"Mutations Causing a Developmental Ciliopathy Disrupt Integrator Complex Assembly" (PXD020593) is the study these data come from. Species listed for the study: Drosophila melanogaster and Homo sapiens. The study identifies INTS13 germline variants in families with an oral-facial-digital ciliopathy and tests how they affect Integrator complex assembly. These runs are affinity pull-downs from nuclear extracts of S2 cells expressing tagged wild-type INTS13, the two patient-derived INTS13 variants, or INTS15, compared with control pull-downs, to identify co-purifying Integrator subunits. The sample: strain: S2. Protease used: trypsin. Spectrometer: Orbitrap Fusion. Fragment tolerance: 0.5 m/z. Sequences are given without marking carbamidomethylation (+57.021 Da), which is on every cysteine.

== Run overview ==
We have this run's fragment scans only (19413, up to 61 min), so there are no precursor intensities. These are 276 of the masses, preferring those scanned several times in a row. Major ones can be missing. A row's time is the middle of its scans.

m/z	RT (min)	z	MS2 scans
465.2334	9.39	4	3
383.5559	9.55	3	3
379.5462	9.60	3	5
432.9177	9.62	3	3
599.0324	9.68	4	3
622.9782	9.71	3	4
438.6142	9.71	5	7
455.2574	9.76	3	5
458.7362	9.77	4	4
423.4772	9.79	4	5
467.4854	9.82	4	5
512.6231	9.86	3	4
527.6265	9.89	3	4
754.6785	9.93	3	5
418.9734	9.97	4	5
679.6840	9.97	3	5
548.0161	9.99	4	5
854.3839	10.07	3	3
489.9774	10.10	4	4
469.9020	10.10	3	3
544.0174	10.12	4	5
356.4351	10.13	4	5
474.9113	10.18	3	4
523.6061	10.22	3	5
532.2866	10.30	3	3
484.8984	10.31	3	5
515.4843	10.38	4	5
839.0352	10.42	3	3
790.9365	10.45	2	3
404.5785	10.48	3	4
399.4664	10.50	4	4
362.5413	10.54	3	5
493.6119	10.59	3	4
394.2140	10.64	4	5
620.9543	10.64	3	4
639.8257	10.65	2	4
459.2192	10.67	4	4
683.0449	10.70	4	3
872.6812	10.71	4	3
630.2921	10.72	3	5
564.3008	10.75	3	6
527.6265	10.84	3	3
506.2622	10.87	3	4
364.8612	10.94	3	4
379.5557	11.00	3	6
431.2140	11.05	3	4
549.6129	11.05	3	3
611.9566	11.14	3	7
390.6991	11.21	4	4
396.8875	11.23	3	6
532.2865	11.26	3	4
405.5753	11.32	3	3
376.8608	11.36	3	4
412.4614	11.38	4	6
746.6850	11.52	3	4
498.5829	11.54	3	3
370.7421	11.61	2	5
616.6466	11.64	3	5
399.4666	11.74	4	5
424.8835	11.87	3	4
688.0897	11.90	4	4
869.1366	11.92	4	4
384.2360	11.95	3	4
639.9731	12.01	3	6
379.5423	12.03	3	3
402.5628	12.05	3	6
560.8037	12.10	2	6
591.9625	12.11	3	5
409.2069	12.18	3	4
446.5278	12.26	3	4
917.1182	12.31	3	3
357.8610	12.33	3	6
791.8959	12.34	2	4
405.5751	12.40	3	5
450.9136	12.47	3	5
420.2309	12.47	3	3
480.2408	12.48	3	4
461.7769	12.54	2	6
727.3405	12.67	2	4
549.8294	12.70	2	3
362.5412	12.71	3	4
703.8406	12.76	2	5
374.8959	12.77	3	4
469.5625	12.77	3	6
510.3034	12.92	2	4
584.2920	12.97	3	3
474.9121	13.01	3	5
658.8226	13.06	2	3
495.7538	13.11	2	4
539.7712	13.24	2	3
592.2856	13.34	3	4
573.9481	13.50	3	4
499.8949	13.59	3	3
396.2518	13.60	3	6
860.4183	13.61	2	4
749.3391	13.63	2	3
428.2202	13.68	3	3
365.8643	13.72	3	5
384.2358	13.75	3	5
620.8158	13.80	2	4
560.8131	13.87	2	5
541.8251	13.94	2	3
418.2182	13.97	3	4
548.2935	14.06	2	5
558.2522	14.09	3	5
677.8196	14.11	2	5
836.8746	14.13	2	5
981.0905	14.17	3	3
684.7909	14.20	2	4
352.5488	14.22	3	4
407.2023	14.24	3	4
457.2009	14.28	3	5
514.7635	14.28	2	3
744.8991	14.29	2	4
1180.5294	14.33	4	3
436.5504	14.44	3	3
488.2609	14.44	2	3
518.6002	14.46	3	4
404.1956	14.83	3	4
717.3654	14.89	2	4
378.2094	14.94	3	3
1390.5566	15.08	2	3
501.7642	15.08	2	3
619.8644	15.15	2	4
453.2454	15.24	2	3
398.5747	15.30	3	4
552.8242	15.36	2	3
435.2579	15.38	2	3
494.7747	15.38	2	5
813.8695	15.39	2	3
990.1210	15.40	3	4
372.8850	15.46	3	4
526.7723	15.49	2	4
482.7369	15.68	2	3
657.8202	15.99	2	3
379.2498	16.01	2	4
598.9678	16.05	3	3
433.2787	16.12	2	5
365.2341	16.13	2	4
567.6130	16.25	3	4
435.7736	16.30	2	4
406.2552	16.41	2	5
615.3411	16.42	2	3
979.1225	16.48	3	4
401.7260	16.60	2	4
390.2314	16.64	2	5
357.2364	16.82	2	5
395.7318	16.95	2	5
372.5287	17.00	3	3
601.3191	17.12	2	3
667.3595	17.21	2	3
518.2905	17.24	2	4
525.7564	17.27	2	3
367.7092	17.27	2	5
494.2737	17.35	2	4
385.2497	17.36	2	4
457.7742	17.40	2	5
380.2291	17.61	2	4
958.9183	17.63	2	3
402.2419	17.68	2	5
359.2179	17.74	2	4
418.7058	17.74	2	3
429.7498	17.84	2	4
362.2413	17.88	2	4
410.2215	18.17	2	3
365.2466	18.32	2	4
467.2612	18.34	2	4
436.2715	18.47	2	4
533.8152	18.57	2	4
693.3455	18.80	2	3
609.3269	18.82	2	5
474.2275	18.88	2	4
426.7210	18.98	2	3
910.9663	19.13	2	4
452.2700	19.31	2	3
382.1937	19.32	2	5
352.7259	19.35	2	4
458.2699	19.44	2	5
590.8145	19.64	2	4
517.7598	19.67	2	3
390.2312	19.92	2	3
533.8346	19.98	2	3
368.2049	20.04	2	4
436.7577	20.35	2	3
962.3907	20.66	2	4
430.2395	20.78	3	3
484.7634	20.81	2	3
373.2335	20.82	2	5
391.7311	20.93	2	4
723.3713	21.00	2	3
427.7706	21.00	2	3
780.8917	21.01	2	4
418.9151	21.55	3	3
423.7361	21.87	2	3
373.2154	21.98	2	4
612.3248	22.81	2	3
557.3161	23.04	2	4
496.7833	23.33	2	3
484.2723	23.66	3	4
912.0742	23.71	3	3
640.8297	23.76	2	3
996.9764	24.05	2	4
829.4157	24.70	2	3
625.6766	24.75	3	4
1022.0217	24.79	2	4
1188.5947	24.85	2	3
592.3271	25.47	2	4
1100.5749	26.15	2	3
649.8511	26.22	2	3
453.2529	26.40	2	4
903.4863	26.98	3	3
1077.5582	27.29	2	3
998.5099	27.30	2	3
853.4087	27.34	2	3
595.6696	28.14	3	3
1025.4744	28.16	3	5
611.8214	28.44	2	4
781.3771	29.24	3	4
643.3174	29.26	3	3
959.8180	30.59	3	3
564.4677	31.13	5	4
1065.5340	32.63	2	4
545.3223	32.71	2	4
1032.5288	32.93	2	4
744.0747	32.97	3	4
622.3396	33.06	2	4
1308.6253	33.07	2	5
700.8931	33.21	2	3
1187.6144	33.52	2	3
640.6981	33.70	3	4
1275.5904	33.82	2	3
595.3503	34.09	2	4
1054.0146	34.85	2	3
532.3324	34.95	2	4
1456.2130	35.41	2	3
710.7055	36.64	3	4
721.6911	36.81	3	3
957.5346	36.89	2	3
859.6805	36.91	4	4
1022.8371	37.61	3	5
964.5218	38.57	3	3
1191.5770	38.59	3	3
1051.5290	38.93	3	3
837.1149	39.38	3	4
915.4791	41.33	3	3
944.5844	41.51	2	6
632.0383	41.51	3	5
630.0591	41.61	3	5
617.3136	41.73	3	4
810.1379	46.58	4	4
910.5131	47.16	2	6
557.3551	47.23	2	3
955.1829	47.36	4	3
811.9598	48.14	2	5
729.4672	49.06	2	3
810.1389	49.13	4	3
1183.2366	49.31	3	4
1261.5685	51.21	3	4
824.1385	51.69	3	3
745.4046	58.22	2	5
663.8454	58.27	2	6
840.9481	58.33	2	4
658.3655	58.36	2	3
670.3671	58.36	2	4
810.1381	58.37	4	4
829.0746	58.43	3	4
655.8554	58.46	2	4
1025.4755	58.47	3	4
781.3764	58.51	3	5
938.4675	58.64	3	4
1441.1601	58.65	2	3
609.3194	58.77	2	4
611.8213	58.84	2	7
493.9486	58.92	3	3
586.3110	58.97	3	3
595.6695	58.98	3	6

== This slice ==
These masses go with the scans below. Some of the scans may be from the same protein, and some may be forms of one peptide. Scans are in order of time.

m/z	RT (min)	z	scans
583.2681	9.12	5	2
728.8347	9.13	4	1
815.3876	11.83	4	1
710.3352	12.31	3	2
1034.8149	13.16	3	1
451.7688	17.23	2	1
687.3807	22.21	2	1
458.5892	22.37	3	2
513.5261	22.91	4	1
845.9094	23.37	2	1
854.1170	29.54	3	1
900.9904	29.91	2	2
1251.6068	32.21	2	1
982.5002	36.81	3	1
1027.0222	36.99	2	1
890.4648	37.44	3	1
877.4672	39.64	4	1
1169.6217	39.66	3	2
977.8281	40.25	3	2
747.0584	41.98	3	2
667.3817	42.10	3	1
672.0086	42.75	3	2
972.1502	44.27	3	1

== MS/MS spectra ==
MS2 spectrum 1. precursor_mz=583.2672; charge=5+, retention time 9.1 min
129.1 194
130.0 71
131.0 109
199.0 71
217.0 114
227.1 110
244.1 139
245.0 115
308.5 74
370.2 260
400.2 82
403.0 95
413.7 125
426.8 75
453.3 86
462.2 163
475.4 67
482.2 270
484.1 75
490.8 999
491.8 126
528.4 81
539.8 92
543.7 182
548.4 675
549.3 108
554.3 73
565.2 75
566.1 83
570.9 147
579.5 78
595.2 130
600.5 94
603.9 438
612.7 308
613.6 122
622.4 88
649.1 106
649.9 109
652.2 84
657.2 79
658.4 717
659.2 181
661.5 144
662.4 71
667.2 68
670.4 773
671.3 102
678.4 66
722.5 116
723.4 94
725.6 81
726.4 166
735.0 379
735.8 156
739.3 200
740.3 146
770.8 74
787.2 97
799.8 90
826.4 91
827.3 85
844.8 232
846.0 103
Best match: ASEDKKPSENNDEEDEDGPSPNKRPK (99%)
From: GM15464p (CG30122-RB, C7LAA5)
Assignments:
129.1	y1-H2O
131.0	a2
244.1	y2
400.2	y3
403.0	b4
462.2	y8^2
528.4	y4
543.7	b10^2
548.4	y10^2
612.7	y11^2
658.4	b12^2
670.4	y12^2
735.0	y13^2
739.3	y6
787.2	b14^2
826.4	y7
844.8	b15^2

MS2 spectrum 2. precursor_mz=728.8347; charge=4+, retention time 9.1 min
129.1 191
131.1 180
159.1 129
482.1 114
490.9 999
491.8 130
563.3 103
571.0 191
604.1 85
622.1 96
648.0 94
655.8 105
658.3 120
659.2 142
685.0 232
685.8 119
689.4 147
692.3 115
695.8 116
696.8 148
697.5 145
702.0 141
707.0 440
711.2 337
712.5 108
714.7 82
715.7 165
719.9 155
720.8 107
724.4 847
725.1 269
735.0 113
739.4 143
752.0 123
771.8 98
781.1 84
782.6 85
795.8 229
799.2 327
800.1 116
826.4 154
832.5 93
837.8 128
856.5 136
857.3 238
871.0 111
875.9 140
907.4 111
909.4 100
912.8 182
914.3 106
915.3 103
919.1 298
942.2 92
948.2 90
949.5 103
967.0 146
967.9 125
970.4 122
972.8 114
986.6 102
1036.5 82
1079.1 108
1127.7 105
The same neutral mass as scan 1, in a different charge state and at about the same time. Recurring here: scan 1's y6, y7 and y13^2.
Best match: ASEDKKPSENNDEEDEDGPSPNKRPK (99%)
From: GM15464p (CG30122-RB, C7LAA5)
Assignments:
129.1	y1-H2O
131.1	a2
159.1	b2
490.9	y9^2
659.2	b6
724.4	prec-H2O^4
735.0	y13^2
739.4	y6
799.2	y14^2
826.4	y7
857.3	y15^2
875.9	y23^3
909.4	b16^2
914.3	y16^2
967.0	b17^2
1127.7	y20^2

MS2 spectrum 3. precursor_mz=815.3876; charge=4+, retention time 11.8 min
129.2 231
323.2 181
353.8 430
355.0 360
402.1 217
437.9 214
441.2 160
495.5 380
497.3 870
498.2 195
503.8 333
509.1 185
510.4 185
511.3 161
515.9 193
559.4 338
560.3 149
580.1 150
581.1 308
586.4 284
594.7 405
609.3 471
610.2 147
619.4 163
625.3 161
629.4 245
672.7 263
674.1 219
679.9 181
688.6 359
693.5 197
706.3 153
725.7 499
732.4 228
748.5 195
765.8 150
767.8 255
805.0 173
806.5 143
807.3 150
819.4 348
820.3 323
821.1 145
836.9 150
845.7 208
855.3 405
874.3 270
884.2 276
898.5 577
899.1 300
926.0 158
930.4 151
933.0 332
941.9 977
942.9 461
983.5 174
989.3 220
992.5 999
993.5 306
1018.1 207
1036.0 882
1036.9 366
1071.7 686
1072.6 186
Best match: SPQKPAPPADQASTSSASTSGSGSGSSSMQPPKR (99%)
From: Polycomb protein Su(z)12 (Su(z)12, Q9NJG9)
Assignments:
353.8	b7^2
437.9	b9^2
441.2	b4
495.5	b10^2
497.3	y4
498.2	y4+i
559.4	b11^2
609.3	b6
610.2	b6+i
625.3	y5
706.3	b7
732.4	b15^2
819.4	y17^2
855.3	y18^2 or b18^2
898.5	y19^2
930.4	y8
941.9	y20^2
989.3	b10
992.5	y21^2
1036.0	y22^2
1071.7	y23^2

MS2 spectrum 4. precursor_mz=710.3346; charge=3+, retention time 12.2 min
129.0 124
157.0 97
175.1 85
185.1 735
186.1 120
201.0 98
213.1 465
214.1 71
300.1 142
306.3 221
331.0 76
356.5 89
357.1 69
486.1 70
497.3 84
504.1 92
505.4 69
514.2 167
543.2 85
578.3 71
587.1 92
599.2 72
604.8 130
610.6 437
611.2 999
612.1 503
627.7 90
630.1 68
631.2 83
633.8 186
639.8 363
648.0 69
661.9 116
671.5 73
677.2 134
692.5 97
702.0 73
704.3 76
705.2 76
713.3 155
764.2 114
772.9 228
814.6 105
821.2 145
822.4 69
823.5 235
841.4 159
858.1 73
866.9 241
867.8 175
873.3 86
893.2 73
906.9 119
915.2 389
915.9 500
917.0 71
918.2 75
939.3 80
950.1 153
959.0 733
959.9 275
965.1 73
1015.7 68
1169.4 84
Best match: VLSPSTCNDENAETPPNKR (99%)
From: Polycomb protein Su(z)12 (Su(z)12, Q9NJG9)
Assignments:
157.0	y1-H2O
175.1	y1
185.1	a2
213.1	b2
300.1	b3
306.3	y5^2
514.2	y4
543.2	b10-H2O^2 or y14-H2O^3
610.6	y16^3
611.2	y5
612.1	y5+i
639.8	y17^3
704.3	prec-H2O^3
772.9	y13^2
823.5	y14^2
841.4	y7
866.9	y15^2
915.9	y16^2
959.0	y17^2
1015.7	y18^2

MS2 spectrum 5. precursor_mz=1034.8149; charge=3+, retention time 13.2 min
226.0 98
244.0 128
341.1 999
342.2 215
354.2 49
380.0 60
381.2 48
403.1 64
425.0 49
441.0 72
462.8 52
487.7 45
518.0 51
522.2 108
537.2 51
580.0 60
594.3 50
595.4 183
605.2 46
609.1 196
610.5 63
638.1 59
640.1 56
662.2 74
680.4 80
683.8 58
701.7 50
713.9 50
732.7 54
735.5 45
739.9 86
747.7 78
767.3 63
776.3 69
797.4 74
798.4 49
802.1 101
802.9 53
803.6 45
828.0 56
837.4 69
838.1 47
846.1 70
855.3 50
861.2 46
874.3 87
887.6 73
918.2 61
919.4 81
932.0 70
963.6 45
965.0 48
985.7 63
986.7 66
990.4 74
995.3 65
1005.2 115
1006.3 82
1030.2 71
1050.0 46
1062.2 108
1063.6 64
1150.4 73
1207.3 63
Compared with scan 3, this peptide measures about 156.10 Da lighter. The peaks in common include that scan's b4 and b6. Moved by the same mass: scan 3's y4 to 341.1 (y3 here).
Best match: SPQKPAPPADQASTSSASTSGSGSGSSSMQPPK (99%)
From: Polycomb protein Su(z)12 (Su(z)12, Q9NJG9)
Assignments:
226.0	y2-H2O
244.0	y2
341.1	y3
441.0	b4
609.1	b6
802.1	b17-H2O^2
861.2	y8
874.3	b9
918.2	y9
1005.2	y10
1006.3	y10+i
1062.2	y11
1150.4	y25^2

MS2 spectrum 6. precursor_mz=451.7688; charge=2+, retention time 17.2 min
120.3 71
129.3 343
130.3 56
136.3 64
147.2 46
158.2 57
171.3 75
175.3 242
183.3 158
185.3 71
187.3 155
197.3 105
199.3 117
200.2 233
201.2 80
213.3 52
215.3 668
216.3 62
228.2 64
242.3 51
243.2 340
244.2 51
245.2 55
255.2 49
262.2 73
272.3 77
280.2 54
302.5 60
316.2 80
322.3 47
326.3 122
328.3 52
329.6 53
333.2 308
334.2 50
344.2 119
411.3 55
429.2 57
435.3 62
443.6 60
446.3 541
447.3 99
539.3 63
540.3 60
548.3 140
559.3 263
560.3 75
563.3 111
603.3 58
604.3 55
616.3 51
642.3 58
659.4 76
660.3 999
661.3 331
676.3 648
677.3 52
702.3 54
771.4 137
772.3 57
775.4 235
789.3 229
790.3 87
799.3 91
Best match: LETLIASR (99%)
From: Integrator complex subunit 15 (IntS15, Q9VPF9)
Assignments:
175.3	y1
215.3	a2
243.2	b2
245.2	y2-NH3
262.2	y2
326.3	b3-H2O
333.2	y3
344.2	b3
446.3	y4
447.3	y4+i
559.3	y5
560.3	y5+i
660.3	y6
661.3	y6+i
789.3	y7
790.3	y7+i

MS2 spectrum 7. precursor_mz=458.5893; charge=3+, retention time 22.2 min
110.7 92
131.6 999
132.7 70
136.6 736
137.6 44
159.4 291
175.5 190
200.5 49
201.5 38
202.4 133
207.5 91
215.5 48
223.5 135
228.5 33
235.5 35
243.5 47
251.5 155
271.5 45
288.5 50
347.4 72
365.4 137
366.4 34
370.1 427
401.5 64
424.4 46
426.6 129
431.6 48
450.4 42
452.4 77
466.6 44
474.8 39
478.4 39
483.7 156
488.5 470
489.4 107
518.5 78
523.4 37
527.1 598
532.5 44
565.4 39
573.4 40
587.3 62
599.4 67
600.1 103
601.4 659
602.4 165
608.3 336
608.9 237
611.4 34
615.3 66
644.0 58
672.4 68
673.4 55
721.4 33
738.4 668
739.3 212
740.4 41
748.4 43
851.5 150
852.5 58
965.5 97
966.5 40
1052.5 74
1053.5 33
Best match: SAYSNLHLSLLR (99%)
From: Integrator complex subunit 15 (IntS15, Q9VPF9)
Assignments:
370.1	y6^2
401.5	y3
426.6	y7^2
483.7	y8^2
488.5	y4
489.4	y4+i
523.4	b5
527.1	y9^2
601.4	y5
602.4	y5+i
608.3	y10^2
644.0	y11^2
738.4	y6
739.3	y6+i
851.5	y7
852.5	y7+i
965.5	y8
966.5	y8+i

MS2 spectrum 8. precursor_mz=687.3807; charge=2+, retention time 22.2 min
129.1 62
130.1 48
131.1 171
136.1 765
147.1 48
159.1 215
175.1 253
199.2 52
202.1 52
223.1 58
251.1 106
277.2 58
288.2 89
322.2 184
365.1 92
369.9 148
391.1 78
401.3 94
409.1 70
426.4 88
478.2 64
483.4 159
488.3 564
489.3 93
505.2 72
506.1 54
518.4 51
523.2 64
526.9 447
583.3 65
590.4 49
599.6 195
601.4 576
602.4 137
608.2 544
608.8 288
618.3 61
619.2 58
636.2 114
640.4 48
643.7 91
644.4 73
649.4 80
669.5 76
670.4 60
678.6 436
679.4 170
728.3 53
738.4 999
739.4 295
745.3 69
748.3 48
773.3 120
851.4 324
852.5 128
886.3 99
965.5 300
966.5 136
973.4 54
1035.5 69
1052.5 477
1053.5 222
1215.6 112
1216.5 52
Same neutral mass as scan 7, at another charge and at about the same time. Recurring here: scan 7's y6^2, y7, y7^2, y8, y8^2, y9^2, y10^2 and y11^2.
Best match: SAYSNLHLSLLR (99%)
From: Integrator complex subunit 15 (IntS15, Q9VPF9)
Assignments:
131.1	a2
136.1	imm Y
159.1	b2
175.1	y1
288.2	y2
322.2	b3
369.9	y6^2
391.1	b4-H2O
401.3	y3
409.1	b4
426.4	y7^2
483.4	y8^2
488.3	y4
489.3	y4+i
505.2	b5-H2O
523.2	b5
526.9	y9^2
583.3	y5-H2O
601.4	y5
602.4	y5+i
608.2	y10^2
618.3	b6-H2O
636.2	b6
643.7	y11^2
678.6	prec-H2O^2
738.4	y6
739.4	y6+i
745.3	a7
773.3	b7
851.4	y7
852.5	y7+i
886.3	b8
965.5	y8
966.5	y8+i
973.4	b9
1035.5	y9-NH3
1052.5	y9
1053.5	y9+i
1215.6	y10
1216.5	y10+i

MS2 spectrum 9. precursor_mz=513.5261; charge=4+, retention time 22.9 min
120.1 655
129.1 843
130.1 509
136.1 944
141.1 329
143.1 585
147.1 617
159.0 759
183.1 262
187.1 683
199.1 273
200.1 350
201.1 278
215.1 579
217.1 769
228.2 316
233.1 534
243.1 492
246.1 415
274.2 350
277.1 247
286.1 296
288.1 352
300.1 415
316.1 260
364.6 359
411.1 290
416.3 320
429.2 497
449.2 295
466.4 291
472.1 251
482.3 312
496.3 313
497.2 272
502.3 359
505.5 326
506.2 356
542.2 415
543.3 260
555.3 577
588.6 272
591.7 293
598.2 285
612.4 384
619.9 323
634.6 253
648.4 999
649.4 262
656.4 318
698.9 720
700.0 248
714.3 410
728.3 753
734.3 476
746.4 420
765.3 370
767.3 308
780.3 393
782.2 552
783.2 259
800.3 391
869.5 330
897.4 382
Best match: IEEGLLTGEVLYHDHVVK (99%)
From: Protein Peter pan (ppan, Q9VDE5)
Assignments:
136.1	imm Y
147.1	y1
243.1	b2
246.1	y2
411.1	b4-H2O
429.2	b4
449.2	y7^2
466.4	y12^3
472.1	b9^2
482.3	y4
542.2	b5
555.3	y9^2
619.9	y10^2
648.4	y11^2
698.9	y12^2
728.3	b13^2
734.3	y6
897.4	y7

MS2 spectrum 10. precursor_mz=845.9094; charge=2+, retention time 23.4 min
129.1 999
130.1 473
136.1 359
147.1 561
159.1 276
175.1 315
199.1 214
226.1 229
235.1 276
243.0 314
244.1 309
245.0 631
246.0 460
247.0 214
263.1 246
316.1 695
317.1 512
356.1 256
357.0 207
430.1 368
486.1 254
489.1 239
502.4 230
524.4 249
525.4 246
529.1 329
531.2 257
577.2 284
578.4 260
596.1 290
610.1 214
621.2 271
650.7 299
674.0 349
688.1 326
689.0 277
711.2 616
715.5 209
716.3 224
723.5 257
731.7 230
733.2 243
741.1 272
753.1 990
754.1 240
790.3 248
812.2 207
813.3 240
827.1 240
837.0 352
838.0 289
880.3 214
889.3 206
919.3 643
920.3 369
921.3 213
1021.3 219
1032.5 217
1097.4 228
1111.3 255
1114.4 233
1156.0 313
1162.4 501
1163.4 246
Best match: [Acetyl]-AMANVDKGELMDQVK (99%)
From: Mitochondrial import inner membrane translocase subunit (Dmel\CG34132, Q0E8V7)
Assignments:
129.1	y1-H2O
147.1	y1
245.0	b2
316.1	b3
356.1	y3-H2O
430.1	b4
489.1	y4
524.4	y9^2
529.1	b5
716.3	y6-NH3
733.2	y6
812.2	b8-NH3
837.0	prec-H2O^2
919.3	y8
920.3	y8+i
1162.4	y10
1163.4	y10+i

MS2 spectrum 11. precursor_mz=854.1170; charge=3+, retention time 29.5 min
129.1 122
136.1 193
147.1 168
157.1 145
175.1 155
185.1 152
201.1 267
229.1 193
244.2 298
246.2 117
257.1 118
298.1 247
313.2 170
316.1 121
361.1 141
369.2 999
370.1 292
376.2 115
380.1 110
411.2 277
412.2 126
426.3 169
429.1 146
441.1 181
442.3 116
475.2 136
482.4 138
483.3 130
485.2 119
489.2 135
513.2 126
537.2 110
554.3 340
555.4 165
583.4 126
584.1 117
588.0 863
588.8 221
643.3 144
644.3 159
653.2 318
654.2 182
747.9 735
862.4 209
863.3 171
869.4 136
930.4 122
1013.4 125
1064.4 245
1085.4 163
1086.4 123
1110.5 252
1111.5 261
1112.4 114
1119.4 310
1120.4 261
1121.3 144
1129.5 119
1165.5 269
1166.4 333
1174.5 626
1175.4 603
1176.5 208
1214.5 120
Best match: ALQQLVSSGESTALPSQDLM[Oxidation]QIVK isolated at M+1 (99%)
From: Integrator complex subunit 15 (IntS15, Q9VPF9)
Assignments:
147.1	y1
157.1	a2
185.1	b2
229.1	y2-NH3
244.2	y4^2
246.2	y2
313.2	b3
441.1	b4
537.2	b5-NH3
554.3	b5
555.4	b5+i
588.0	y10^2
644.3	y11^2
653.2	b6
862.4	y7
1013.4	b10
1174.5	y10

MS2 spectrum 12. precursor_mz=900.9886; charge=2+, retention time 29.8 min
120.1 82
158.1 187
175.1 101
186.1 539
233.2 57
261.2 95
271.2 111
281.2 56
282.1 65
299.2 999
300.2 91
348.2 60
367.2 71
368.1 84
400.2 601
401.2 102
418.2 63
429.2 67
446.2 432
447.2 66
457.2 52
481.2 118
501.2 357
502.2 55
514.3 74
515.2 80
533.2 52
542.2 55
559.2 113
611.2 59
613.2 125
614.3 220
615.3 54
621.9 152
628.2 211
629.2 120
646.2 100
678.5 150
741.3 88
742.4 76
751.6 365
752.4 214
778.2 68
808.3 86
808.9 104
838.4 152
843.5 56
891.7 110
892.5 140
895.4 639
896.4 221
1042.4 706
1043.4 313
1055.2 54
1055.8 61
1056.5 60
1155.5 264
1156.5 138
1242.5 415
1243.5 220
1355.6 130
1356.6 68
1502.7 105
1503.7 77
Best match: NAIFLSLFGSHLTPQR (99%)
From: Integrator complex subunit 15 (IntS15, Q9VPF9)
Assignments:
120.1	imm F
158.1	a2 or y1-NH3
175.1	y1
186.1	b2
271.2	a3
281.2	b3-H2O
282.1	b3-NH3
299.2	b3
400.2	y3
401.2	y3+i
418.2	a4
429.2	b4-NH3
446.2	b4
447.2	b4+i
501.2	y4
502.2	y4+i
542.2	b5-NH3
559.2	b5
614.3	y5
615.3	y5+i
621.9	y11^2
628.2	b6-H2O
646.2	b6
678.5	y12^2
741.3	b7-H2O
751.6	y6
752.4	y6+i
808.9	y14^2
838.4	y7
891.7	prec-H2O^2
895.4	y8
896.4	y8+i
1042.4	y9
1043.4	y9+i
1155.5	y10
1156.5	y10+i
1242.5	y11
1243.5	y11+i
1355.6	y12
1356.6	y12+i
1502.7	y13
1503.7	y13+i

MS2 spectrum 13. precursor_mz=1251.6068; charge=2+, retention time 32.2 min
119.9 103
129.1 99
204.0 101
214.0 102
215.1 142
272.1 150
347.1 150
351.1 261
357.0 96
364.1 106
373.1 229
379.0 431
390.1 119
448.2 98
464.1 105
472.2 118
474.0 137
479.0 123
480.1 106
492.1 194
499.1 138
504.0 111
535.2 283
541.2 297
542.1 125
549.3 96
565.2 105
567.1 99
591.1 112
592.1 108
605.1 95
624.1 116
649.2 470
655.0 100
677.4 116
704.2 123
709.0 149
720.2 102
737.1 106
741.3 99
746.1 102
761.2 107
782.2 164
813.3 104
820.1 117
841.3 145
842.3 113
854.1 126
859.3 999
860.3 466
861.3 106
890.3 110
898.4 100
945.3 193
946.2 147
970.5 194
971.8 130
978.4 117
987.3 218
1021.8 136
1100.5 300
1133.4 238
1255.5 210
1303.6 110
Best match: SSGFITEGEYEAMLQPLNSTSIK (90%)
From: Polycomb protein Su(z)12 (Su(z)12, Q9NJG9)
Assignments:
119.9	imm F
129.1	y1-H2O
204.0	a3
214.0	b3-H2O
347.1	y3
351.1	a4
379.0	b4
448.2	y4
464.1	a5
474.0	b5-H2O
492.1	b5
535.2	y5
565.2	a6
649.2	y6
704.2	b7-H2O
761.2	b8-H2O
841.3	y8-H2O
859.3	y8
860.3	y8+i
890.3	b9-H2O
987.3	y9
1100.5	y10

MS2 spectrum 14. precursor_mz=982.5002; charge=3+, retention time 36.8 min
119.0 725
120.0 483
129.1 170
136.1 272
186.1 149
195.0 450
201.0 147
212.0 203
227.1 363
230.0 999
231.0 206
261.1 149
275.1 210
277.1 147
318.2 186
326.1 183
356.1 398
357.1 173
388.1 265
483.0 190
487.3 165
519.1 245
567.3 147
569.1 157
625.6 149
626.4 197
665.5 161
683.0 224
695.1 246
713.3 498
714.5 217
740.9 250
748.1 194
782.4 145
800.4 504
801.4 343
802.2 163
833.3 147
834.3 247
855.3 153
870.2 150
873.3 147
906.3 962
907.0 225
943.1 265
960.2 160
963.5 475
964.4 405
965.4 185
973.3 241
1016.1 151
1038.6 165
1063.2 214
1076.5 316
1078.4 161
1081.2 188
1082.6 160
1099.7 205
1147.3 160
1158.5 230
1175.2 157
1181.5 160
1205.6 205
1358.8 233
Best match: TQPEEYGQETFLGLFELYSPEVLKK (90%)
From: GM06687p (Lint-1, Q95S76)
Assignments:
120.0	imm F
136.1	imm Y
195.0	y3^2
212.0	b2-H2O
230.0	b2
275.1	y2
388.1	y3
487.3	y4
713.3	y6
714.5	y6+i
740.9	b13^2
748.1	b6
800.4	y7
906.3	y23^3
963.5	y8
1076.5	y9
1099.7	y19^2
1181.5	y20^2
1205.6	y10
1358.8	y23^2

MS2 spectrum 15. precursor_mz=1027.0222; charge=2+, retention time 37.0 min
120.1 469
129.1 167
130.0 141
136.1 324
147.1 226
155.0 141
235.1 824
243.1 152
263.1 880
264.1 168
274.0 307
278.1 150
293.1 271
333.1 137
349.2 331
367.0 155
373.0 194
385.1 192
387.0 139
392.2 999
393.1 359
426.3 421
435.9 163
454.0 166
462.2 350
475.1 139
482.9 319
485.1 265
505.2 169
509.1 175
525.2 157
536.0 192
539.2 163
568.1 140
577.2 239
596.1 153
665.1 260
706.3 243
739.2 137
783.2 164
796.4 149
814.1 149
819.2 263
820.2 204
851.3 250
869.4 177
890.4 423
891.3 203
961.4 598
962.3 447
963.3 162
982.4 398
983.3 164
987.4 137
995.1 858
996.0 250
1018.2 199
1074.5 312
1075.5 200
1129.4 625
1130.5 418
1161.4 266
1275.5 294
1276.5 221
Best match: VYEICLNSLAALEDIAMK (99%)
From: GM15464p (CG30122-RB, C7LAA5)
Assignments:
129.1	y1-H2O
136.1	imm Y
147.1	y1
235.1	a2
263.1	b2
278.1	y2
349.2	y3
392.2	b3
393.1	b3+i
462.2	y4
505.2	b4
577.2	y5
665.1	b5
706.3	y6
819.2	y7
890.4	y8
891.3	y8+i
961.4	y9
962.3	y9+i
1018.2	prec-H2O^2
1074.5	y10
1075.5	y10+i
1161.4	y11
1275.5	y12
1276.5	y12+i

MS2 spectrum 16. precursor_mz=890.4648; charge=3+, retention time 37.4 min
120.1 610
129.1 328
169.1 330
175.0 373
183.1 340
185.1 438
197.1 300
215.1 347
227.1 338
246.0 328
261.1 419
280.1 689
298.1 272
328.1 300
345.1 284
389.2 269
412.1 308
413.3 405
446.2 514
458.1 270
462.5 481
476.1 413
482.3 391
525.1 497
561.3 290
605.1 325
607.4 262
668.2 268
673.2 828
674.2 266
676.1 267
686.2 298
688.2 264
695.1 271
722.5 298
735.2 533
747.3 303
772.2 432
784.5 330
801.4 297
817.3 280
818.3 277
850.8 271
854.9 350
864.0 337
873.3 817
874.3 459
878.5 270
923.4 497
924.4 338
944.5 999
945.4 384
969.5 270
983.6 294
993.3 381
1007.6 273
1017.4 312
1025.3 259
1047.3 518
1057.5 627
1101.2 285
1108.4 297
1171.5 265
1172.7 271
Best match: LM[Oxidation]ATTFQNMFPSINLATVNIGTIR (95%)
From: Protein Peter pan (ppan, Q9VDE5)
Assignments:
120.1	imm F
175.0	y1
261.1	b2
389.2	y3
446.2	y4
673.2	y6
674.2	y6+i
686.2	y13^2
735.2	y14^2
772.2	y7
873.3	y8
874.3	y8+i
923.4	b8
924.4	b8+i
944.5	y9
945.4	y9+i
1057.5	y10
1171.5	y11

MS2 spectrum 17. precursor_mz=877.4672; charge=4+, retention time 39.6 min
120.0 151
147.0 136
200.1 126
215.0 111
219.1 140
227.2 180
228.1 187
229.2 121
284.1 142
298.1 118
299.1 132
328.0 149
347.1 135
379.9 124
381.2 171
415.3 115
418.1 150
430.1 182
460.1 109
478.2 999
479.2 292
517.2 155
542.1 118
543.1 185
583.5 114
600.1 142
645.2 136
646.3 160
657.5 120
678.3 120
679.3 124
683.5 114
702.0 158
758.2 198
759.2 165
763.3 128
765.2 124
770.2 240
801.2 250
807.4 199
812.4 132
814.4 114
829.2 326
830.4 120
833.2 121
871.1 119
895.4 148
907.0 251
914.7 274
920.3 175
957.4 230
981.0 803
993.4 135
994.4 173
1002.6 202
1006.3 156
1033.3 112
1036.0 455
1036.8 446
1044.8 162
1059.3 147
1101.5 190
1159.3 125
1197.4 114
Best match: FAQAVQIALSSNCITNQIQLLCLLESLPPHK (99%)
From: Integrator complex subunit 15 (IntS15, Q9VPF9)
Assignments:
120.0	imm F
147.0	y1
219.1	b2
284.1	y2
347.1	b3
381.2	y3
418.1	b4
460.1	y4-H2O
478.2	y4
479.2	y4+i
517.2	b5
645.2	b6
678.3	y6
758.2	b7
807.4	y7
812.4	b8-NH3
829.2	b8
830.4	b8+i
895.4	y15^2
920.3	y8
1002.6	y17^2
1033.3	y9
1044.8	b19^2
1059.3	y18^2

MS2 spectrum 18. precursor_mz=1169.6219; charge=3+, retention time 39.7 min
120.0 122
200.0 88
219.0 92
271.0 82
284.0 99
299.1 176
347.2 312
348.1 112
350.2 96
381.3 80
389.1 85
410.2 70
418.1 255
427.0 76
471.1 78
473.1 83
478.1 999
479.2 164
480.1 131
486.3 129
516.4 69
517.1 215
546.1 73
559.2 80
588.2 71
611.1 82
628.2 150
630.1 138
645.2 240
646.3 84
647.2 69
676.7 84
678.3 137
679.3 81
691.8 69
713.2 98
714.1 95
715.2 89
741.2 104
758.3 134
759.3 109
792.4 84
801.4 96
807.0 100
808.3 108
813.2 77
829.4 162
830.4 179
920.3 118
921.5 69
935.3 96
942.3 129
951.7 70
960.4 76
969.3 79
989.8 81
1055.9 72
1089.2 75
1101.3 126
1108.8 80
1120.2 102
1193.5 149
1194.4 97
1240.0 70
The same neutral mass as scan 17, at another charge and at about the same time. The peaks in common include scan 17's b5, b6, b7, b8, y2, y4, y6 and y8.
Best match: FAQAVQIALSSNCITNQIQLLCLLESLPPHK (99%)
From: Integrator complex subunit 15 (IntS15, Q9VPF9)
Assignments:
120.0	imm F
219.0	b2
284.0	y2
347.2	b3
418.1	b4
478.1	y4
479.2	y4+i
517.1	b5
628.2	b6-NH3
645.2	b6
646.3	b6+i
678.3	y6
741.2	b7-NH3
758.3	b7
829.4	b8
920.3	y8
942.3	b9
1193.5	y10
1194.4	y10+i
1240.0	y21^2

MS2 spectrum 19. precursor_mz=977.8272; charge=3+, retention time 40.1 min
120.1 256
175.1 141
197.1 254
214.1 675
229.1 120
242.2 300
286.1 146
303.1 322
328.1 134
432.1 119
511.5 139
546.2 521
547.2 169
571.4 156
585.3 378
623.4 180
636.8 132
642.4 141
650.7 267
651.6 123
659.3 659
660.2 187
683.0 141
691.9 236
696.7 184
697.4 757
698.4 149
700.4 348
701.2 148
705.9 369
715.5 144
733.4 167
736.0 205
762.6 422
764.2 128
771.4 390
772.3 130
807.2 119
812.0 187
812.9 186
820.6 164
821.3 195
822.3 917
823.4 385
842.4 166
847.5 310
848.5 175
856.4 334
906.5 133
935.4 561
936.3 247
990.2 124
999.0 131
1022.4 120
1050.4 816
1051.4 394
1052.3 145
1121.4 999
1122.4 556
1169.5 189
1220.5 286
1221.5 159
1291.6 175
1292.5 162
Best match: QLPMVGPHFAANFMVAVADLYLNEQR (99%)
From: Integrator complex subunit 15 (IntS15, Q9VPF9)
Assignments:
120.1	imm F
175.1	y1
214.1	a2
242.2	b2
286.1	y2-NH3
303.1	y2
432.1	y3
546.2	y4
547.2	y4+i
659.3	y5
660.2	y5+i
705.9	b13^2
771.4	b14^2
812.0	b15-H2O^2
821.3	b15^2 or y22^3
822.3	y6
823.4	y6+i
842.4	b8-H2O
847.5	b16-H2O^2
856.4	b16^2
935.4	y7
936.3	y7+i
999.0	b19^2
1050.4	y8
1051.4	y8+i
1121.4	y9
1122.4	y9+i
1220.5	y10
1221.5	y10+i
1291.6	y11
1292.5	y11+i

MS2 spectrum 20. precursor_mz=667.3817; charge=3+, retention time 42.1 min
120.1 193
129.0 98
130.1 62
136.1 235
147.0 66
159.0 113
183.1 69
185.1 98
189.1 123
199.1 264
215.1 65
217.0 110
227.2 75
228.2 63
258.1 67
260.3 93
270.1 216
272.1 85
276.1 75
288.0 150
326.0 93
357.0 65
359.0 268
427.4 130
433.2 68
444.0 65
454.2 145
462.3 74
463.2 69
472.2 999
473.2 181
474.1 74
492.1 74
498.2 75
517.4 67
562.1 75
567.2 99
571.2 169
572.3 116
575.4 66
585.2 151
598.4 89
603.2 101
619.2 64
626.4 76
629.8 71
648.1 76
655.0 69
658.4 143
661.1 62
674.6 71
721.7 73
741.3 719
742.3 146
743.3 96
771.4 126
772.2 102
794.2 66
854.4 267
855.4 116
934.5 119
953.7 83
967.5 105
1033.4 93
Best match: DTAALLEGYVLIGLVPVEK (99%)
From: GM15464p (CG30122-RB, C7LAA5)
Assignments:
129.0	y1-H2O
136.1	imm Y
147.0	y1
217.0	b2
258.1	y2-H2O
270.1	b3-H2O
276.1	y2
288.0	b3
357.0	y3-H2O
359.0	b4
454.2	b5-H2O or y4-H2O
472.2	y4 or b5
517.4	b10^2
567.2	b6-H2O
571.2	y5
585.2	b6
741.3	y7
742.3	y7+i
771.4	b8
854.4	y8
855.4	y8+i
967.5	y9
1033.4	b10

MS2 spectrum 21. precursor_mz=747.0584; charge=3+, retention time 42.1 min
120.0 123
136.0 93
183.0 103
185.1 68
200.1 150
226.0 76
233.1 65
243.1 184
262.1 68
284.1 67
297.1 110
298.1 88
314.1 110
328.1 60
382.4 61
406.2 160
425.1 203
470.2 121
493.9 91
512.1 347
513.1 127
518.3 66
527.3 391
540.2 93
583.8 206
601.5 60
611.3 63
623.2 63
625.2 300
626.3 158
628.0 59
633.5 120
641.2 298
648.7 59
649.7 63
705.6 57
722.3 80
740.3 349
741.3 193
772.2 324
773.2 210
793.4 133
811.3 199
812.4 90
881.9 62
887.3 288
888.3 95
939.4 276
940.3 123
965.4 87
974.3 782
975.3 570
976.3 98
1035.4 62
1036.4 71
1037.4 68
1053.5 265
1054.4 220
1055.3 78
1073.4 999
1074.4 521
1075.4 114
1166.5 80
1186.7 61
Best match: TPLSLEVAQNIVSDFISYSR (98%)
From: Integrator complex subunit 15 (IntS15, Q9VPF9)
Assignments:
120.0	imm F
136.0	imm Y
200.1	b4^2
262.1	y2
284.1	a3
406.2	b8^2
425.1	y3
470.2	b9^2
512.1	y4
513.1	y4+i
518.3	b10-H2O^2
527.3	b10^2
583.8	b11^2
623.2	b6-H2O
625.2	y5
626.3	y5+i
633.5	b12^2
641.2	b6
705.6	y12-H2O^2
722.3	b7-H2O
740.3	b7
741.3	b7+i
772.2	y6
773.2	y6+i
793.4	b8-H2O
811.3	b8
812.4	b8+i
887.3	y7
888.3	y7+i
939.4	b9
940.3	b9+i
974.3	y8
975.3	y8+i
1035.4	b10-H2O
1036.4	b10-NH3
1053.5	b10
1054.4	b10+i
1073.4	y9
1074.4	y9+i
1166.5	b11

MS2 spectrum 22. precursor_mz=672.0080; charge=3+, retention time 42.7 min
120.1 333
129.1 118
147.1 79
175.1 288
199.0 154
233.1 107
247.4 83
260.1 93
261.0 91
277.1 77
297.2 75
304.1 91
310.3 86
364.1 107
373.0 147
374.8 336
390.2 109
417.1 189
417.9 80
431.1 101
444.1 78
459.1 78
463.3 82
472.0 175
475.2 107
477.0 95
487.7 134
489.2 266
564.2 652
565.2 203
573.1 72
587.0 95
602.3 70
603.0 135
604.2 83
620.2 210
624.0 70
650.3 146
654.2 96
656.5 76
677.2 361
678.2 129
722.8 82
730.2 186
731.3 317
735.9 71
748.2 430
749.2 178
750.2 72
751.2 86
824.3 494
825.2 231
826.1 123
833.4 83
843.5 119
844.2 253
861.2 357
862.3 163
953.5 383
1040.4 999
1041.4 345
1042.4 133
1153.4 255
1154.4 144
Best match: QNM[Oxidation]VMQIISEFIFLER (99%)
From: Integrator complex subunit 15 (IntS15, Q9VPF9)
Assignments:
120.1	imm F
175.1	y1
304.1	y2
373.0	b3-NH3
374.8	b6^2
417.1	y3
472.0	b4-NH3
487.7	b8^2
489.2	b4
564.2	y4
565.2	y4+i
602.3	b5-H2O
603.0	b5-NH3
620.2	b5
677.2	y5
678.2	y5+i
730.2	b6-H2O
731.3	b6-NH3
748.2	b6
749.2	b6+i
824.3	y6
825.2	y6+i
844.2	b7-NH3
861.2	b7
862.3	b7+i
953.5	y7
1040.4	y8
1041.4	y8+i
1153.4	y9
1154.4	y9+i

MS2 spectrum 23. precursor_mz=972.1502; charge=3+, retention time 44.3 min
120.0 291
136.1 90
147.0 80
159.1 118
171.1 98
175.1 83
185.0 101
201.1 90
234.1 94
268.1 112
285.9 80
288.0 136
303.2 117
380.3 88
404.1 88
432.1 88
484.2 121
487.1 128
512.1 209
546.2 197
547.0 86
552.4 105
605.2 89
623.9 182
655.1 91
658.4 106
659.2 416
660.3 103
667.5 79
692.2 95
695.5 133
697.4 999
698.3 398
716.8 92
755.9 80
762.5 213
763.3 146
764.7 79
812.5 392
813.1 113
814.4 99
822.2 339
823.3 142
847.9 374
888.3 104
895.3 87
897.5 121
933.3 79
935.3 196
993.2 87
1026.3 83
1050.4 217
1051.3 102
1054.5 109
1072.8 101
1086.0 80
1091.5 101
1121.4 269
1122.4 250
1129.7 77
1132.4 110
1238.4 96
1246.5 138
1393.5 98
Relative to scan 19, this peptide measures about 17.03 Da lighter. Shared peaks include scan 19's y2, y3, y4, y5, y6, y7, y8 and y9. Moved by the same mass, divided by the ion's charge: scan 19's b13^2 to 697.4, b16^2 to 847.9.
Best match: [Gln->pyro-Glu]-QLPMVGPHFAANFMVAVADLYLNEQR (99%)
From: Integrator complex subunit 15 (IntS15, Q9VPF9)
Assignments:
120.0	imm F
175.1	y1
285.9	y2-NH3
303.2	y2
432.1	y3
546.2	y4
547.0	y4+i
623.9	b12^2
659.2	y5
660.3	y5+i
697.4	b13^2
812.5	b15^2
822.2	y6
823.3	y6+i
847.9	b16^2
897.5	b17^2 or y24^3
933.3	b18^2
935.3	y7
1050.4	y8
1051.3	y8+i
1121.4	y9
1132.4	b11
1246.5	b12
1393.5	b13

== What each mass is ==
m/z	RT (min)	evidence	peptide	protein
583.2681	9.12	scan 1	ASEDKKPSENNDEEDEDGPSPNKRPK	GM15464p (C7LAA5)
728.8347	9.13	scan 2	ASEDKKPSENNDEEDEDGPSPNKRPK	GM15464p (C7LAA5)
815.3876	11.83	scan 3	SPQKPAPPADQASTSSASTSGSGSGSSSMQPPKR	Su(z)12
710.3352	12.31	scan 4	VLSPSTCNDENAETPPNKR	Su(z)12
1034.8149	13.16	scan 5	SPQKPAPPADQASTSSASTSGSGSGSSSMQPPK	Su(z)12
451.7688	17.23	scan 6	LETLIASR	IntS15
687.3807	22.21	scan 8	SAYSNLHLSLLR	IntS15
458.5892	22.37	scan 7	SAYSNLHLSLLR	IntS15
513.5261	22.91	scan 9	IEEGLLTGEVLYHDHVVK	ppan
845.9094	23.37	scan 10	[Acetyl]-AMANVDKGELMDQVK	Mitochondrial import inner membrane translocase subunit (Q0E8V7)
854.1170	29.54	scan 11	ALQQLVSSGESTALPSQDLM[Oxidation]QIVK isolated at M+1	IntS15
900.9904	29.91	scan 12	NAIFLSLFGSHLTPQR	IntS15
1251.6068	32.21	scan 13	SSGFITEGEYEAMLQPLNSTSIK	Su(z)12
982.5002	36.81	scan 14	TQPEEYGQETFLGLFELYSPEVLKK	Lint-1
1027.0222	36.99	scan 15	VYEICLNSLAALEDIAMK	GM15464p (C7LAA5)
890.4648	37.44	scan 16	LM[Oxidation]ATTFQNMFPSINLATVNIGTIR	ppan
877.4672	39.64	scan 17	FAQAVQIALSSNCITNQIQLLCLLESLPPHK	IntS15
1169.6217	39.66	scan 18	FAQAVQIALSSNCITNQIQLLCLLESLPPHK	IntS15
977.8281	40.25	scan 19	QLPMVGPHFAANFMVAVADLYLNEQR	IntS15
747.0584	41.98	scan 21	TPLSLEVAQNIVSDFISYSR	IntS15
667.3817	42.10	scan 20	DTAALLEGYVLIGLVPVEK	GM15464p (C7LAA5)
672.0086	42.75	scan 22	QNM[Oxidation]VMQIISEFIFLER	IntS15
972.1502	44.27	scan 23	[Gln->pyro-Glu]-QLPMVGPHFAANFMVAVADLYLNEQR	IntS15

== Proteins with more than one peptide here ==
- Scans 1, 2, 15 and 20: 3 peptides of GM15464p (CG30122-RB, C7LAA5). These scans cover residues 440-465, 498-516 and 589-606 of its 1095 residues.
- Scans 3, 4, 5 and 13: 4 peptides of Polycomb protein Su(z)12 (Su(z)12, Q9NJG9). These scans cover residues 231-249, 267-289 and 687-720 of its 900 residues.
- Scans 6, 7, 8, 11, 12, 17, 18, 19, 21, 22 and 23: 8 peptides of Integrator complex subunit 15 (IntS15, Q9VPF9). These scans cover residues 33-40, 43-58, 102-117, 151-170, 178-203, 268-303 and 332-362 of its 373 residues.
- Scans 9 and 16: 2 peptides of Protein Peter pan (ppan, Q9VDE5). These scans cover residues 154-177 and 284-301 of its 460 residues.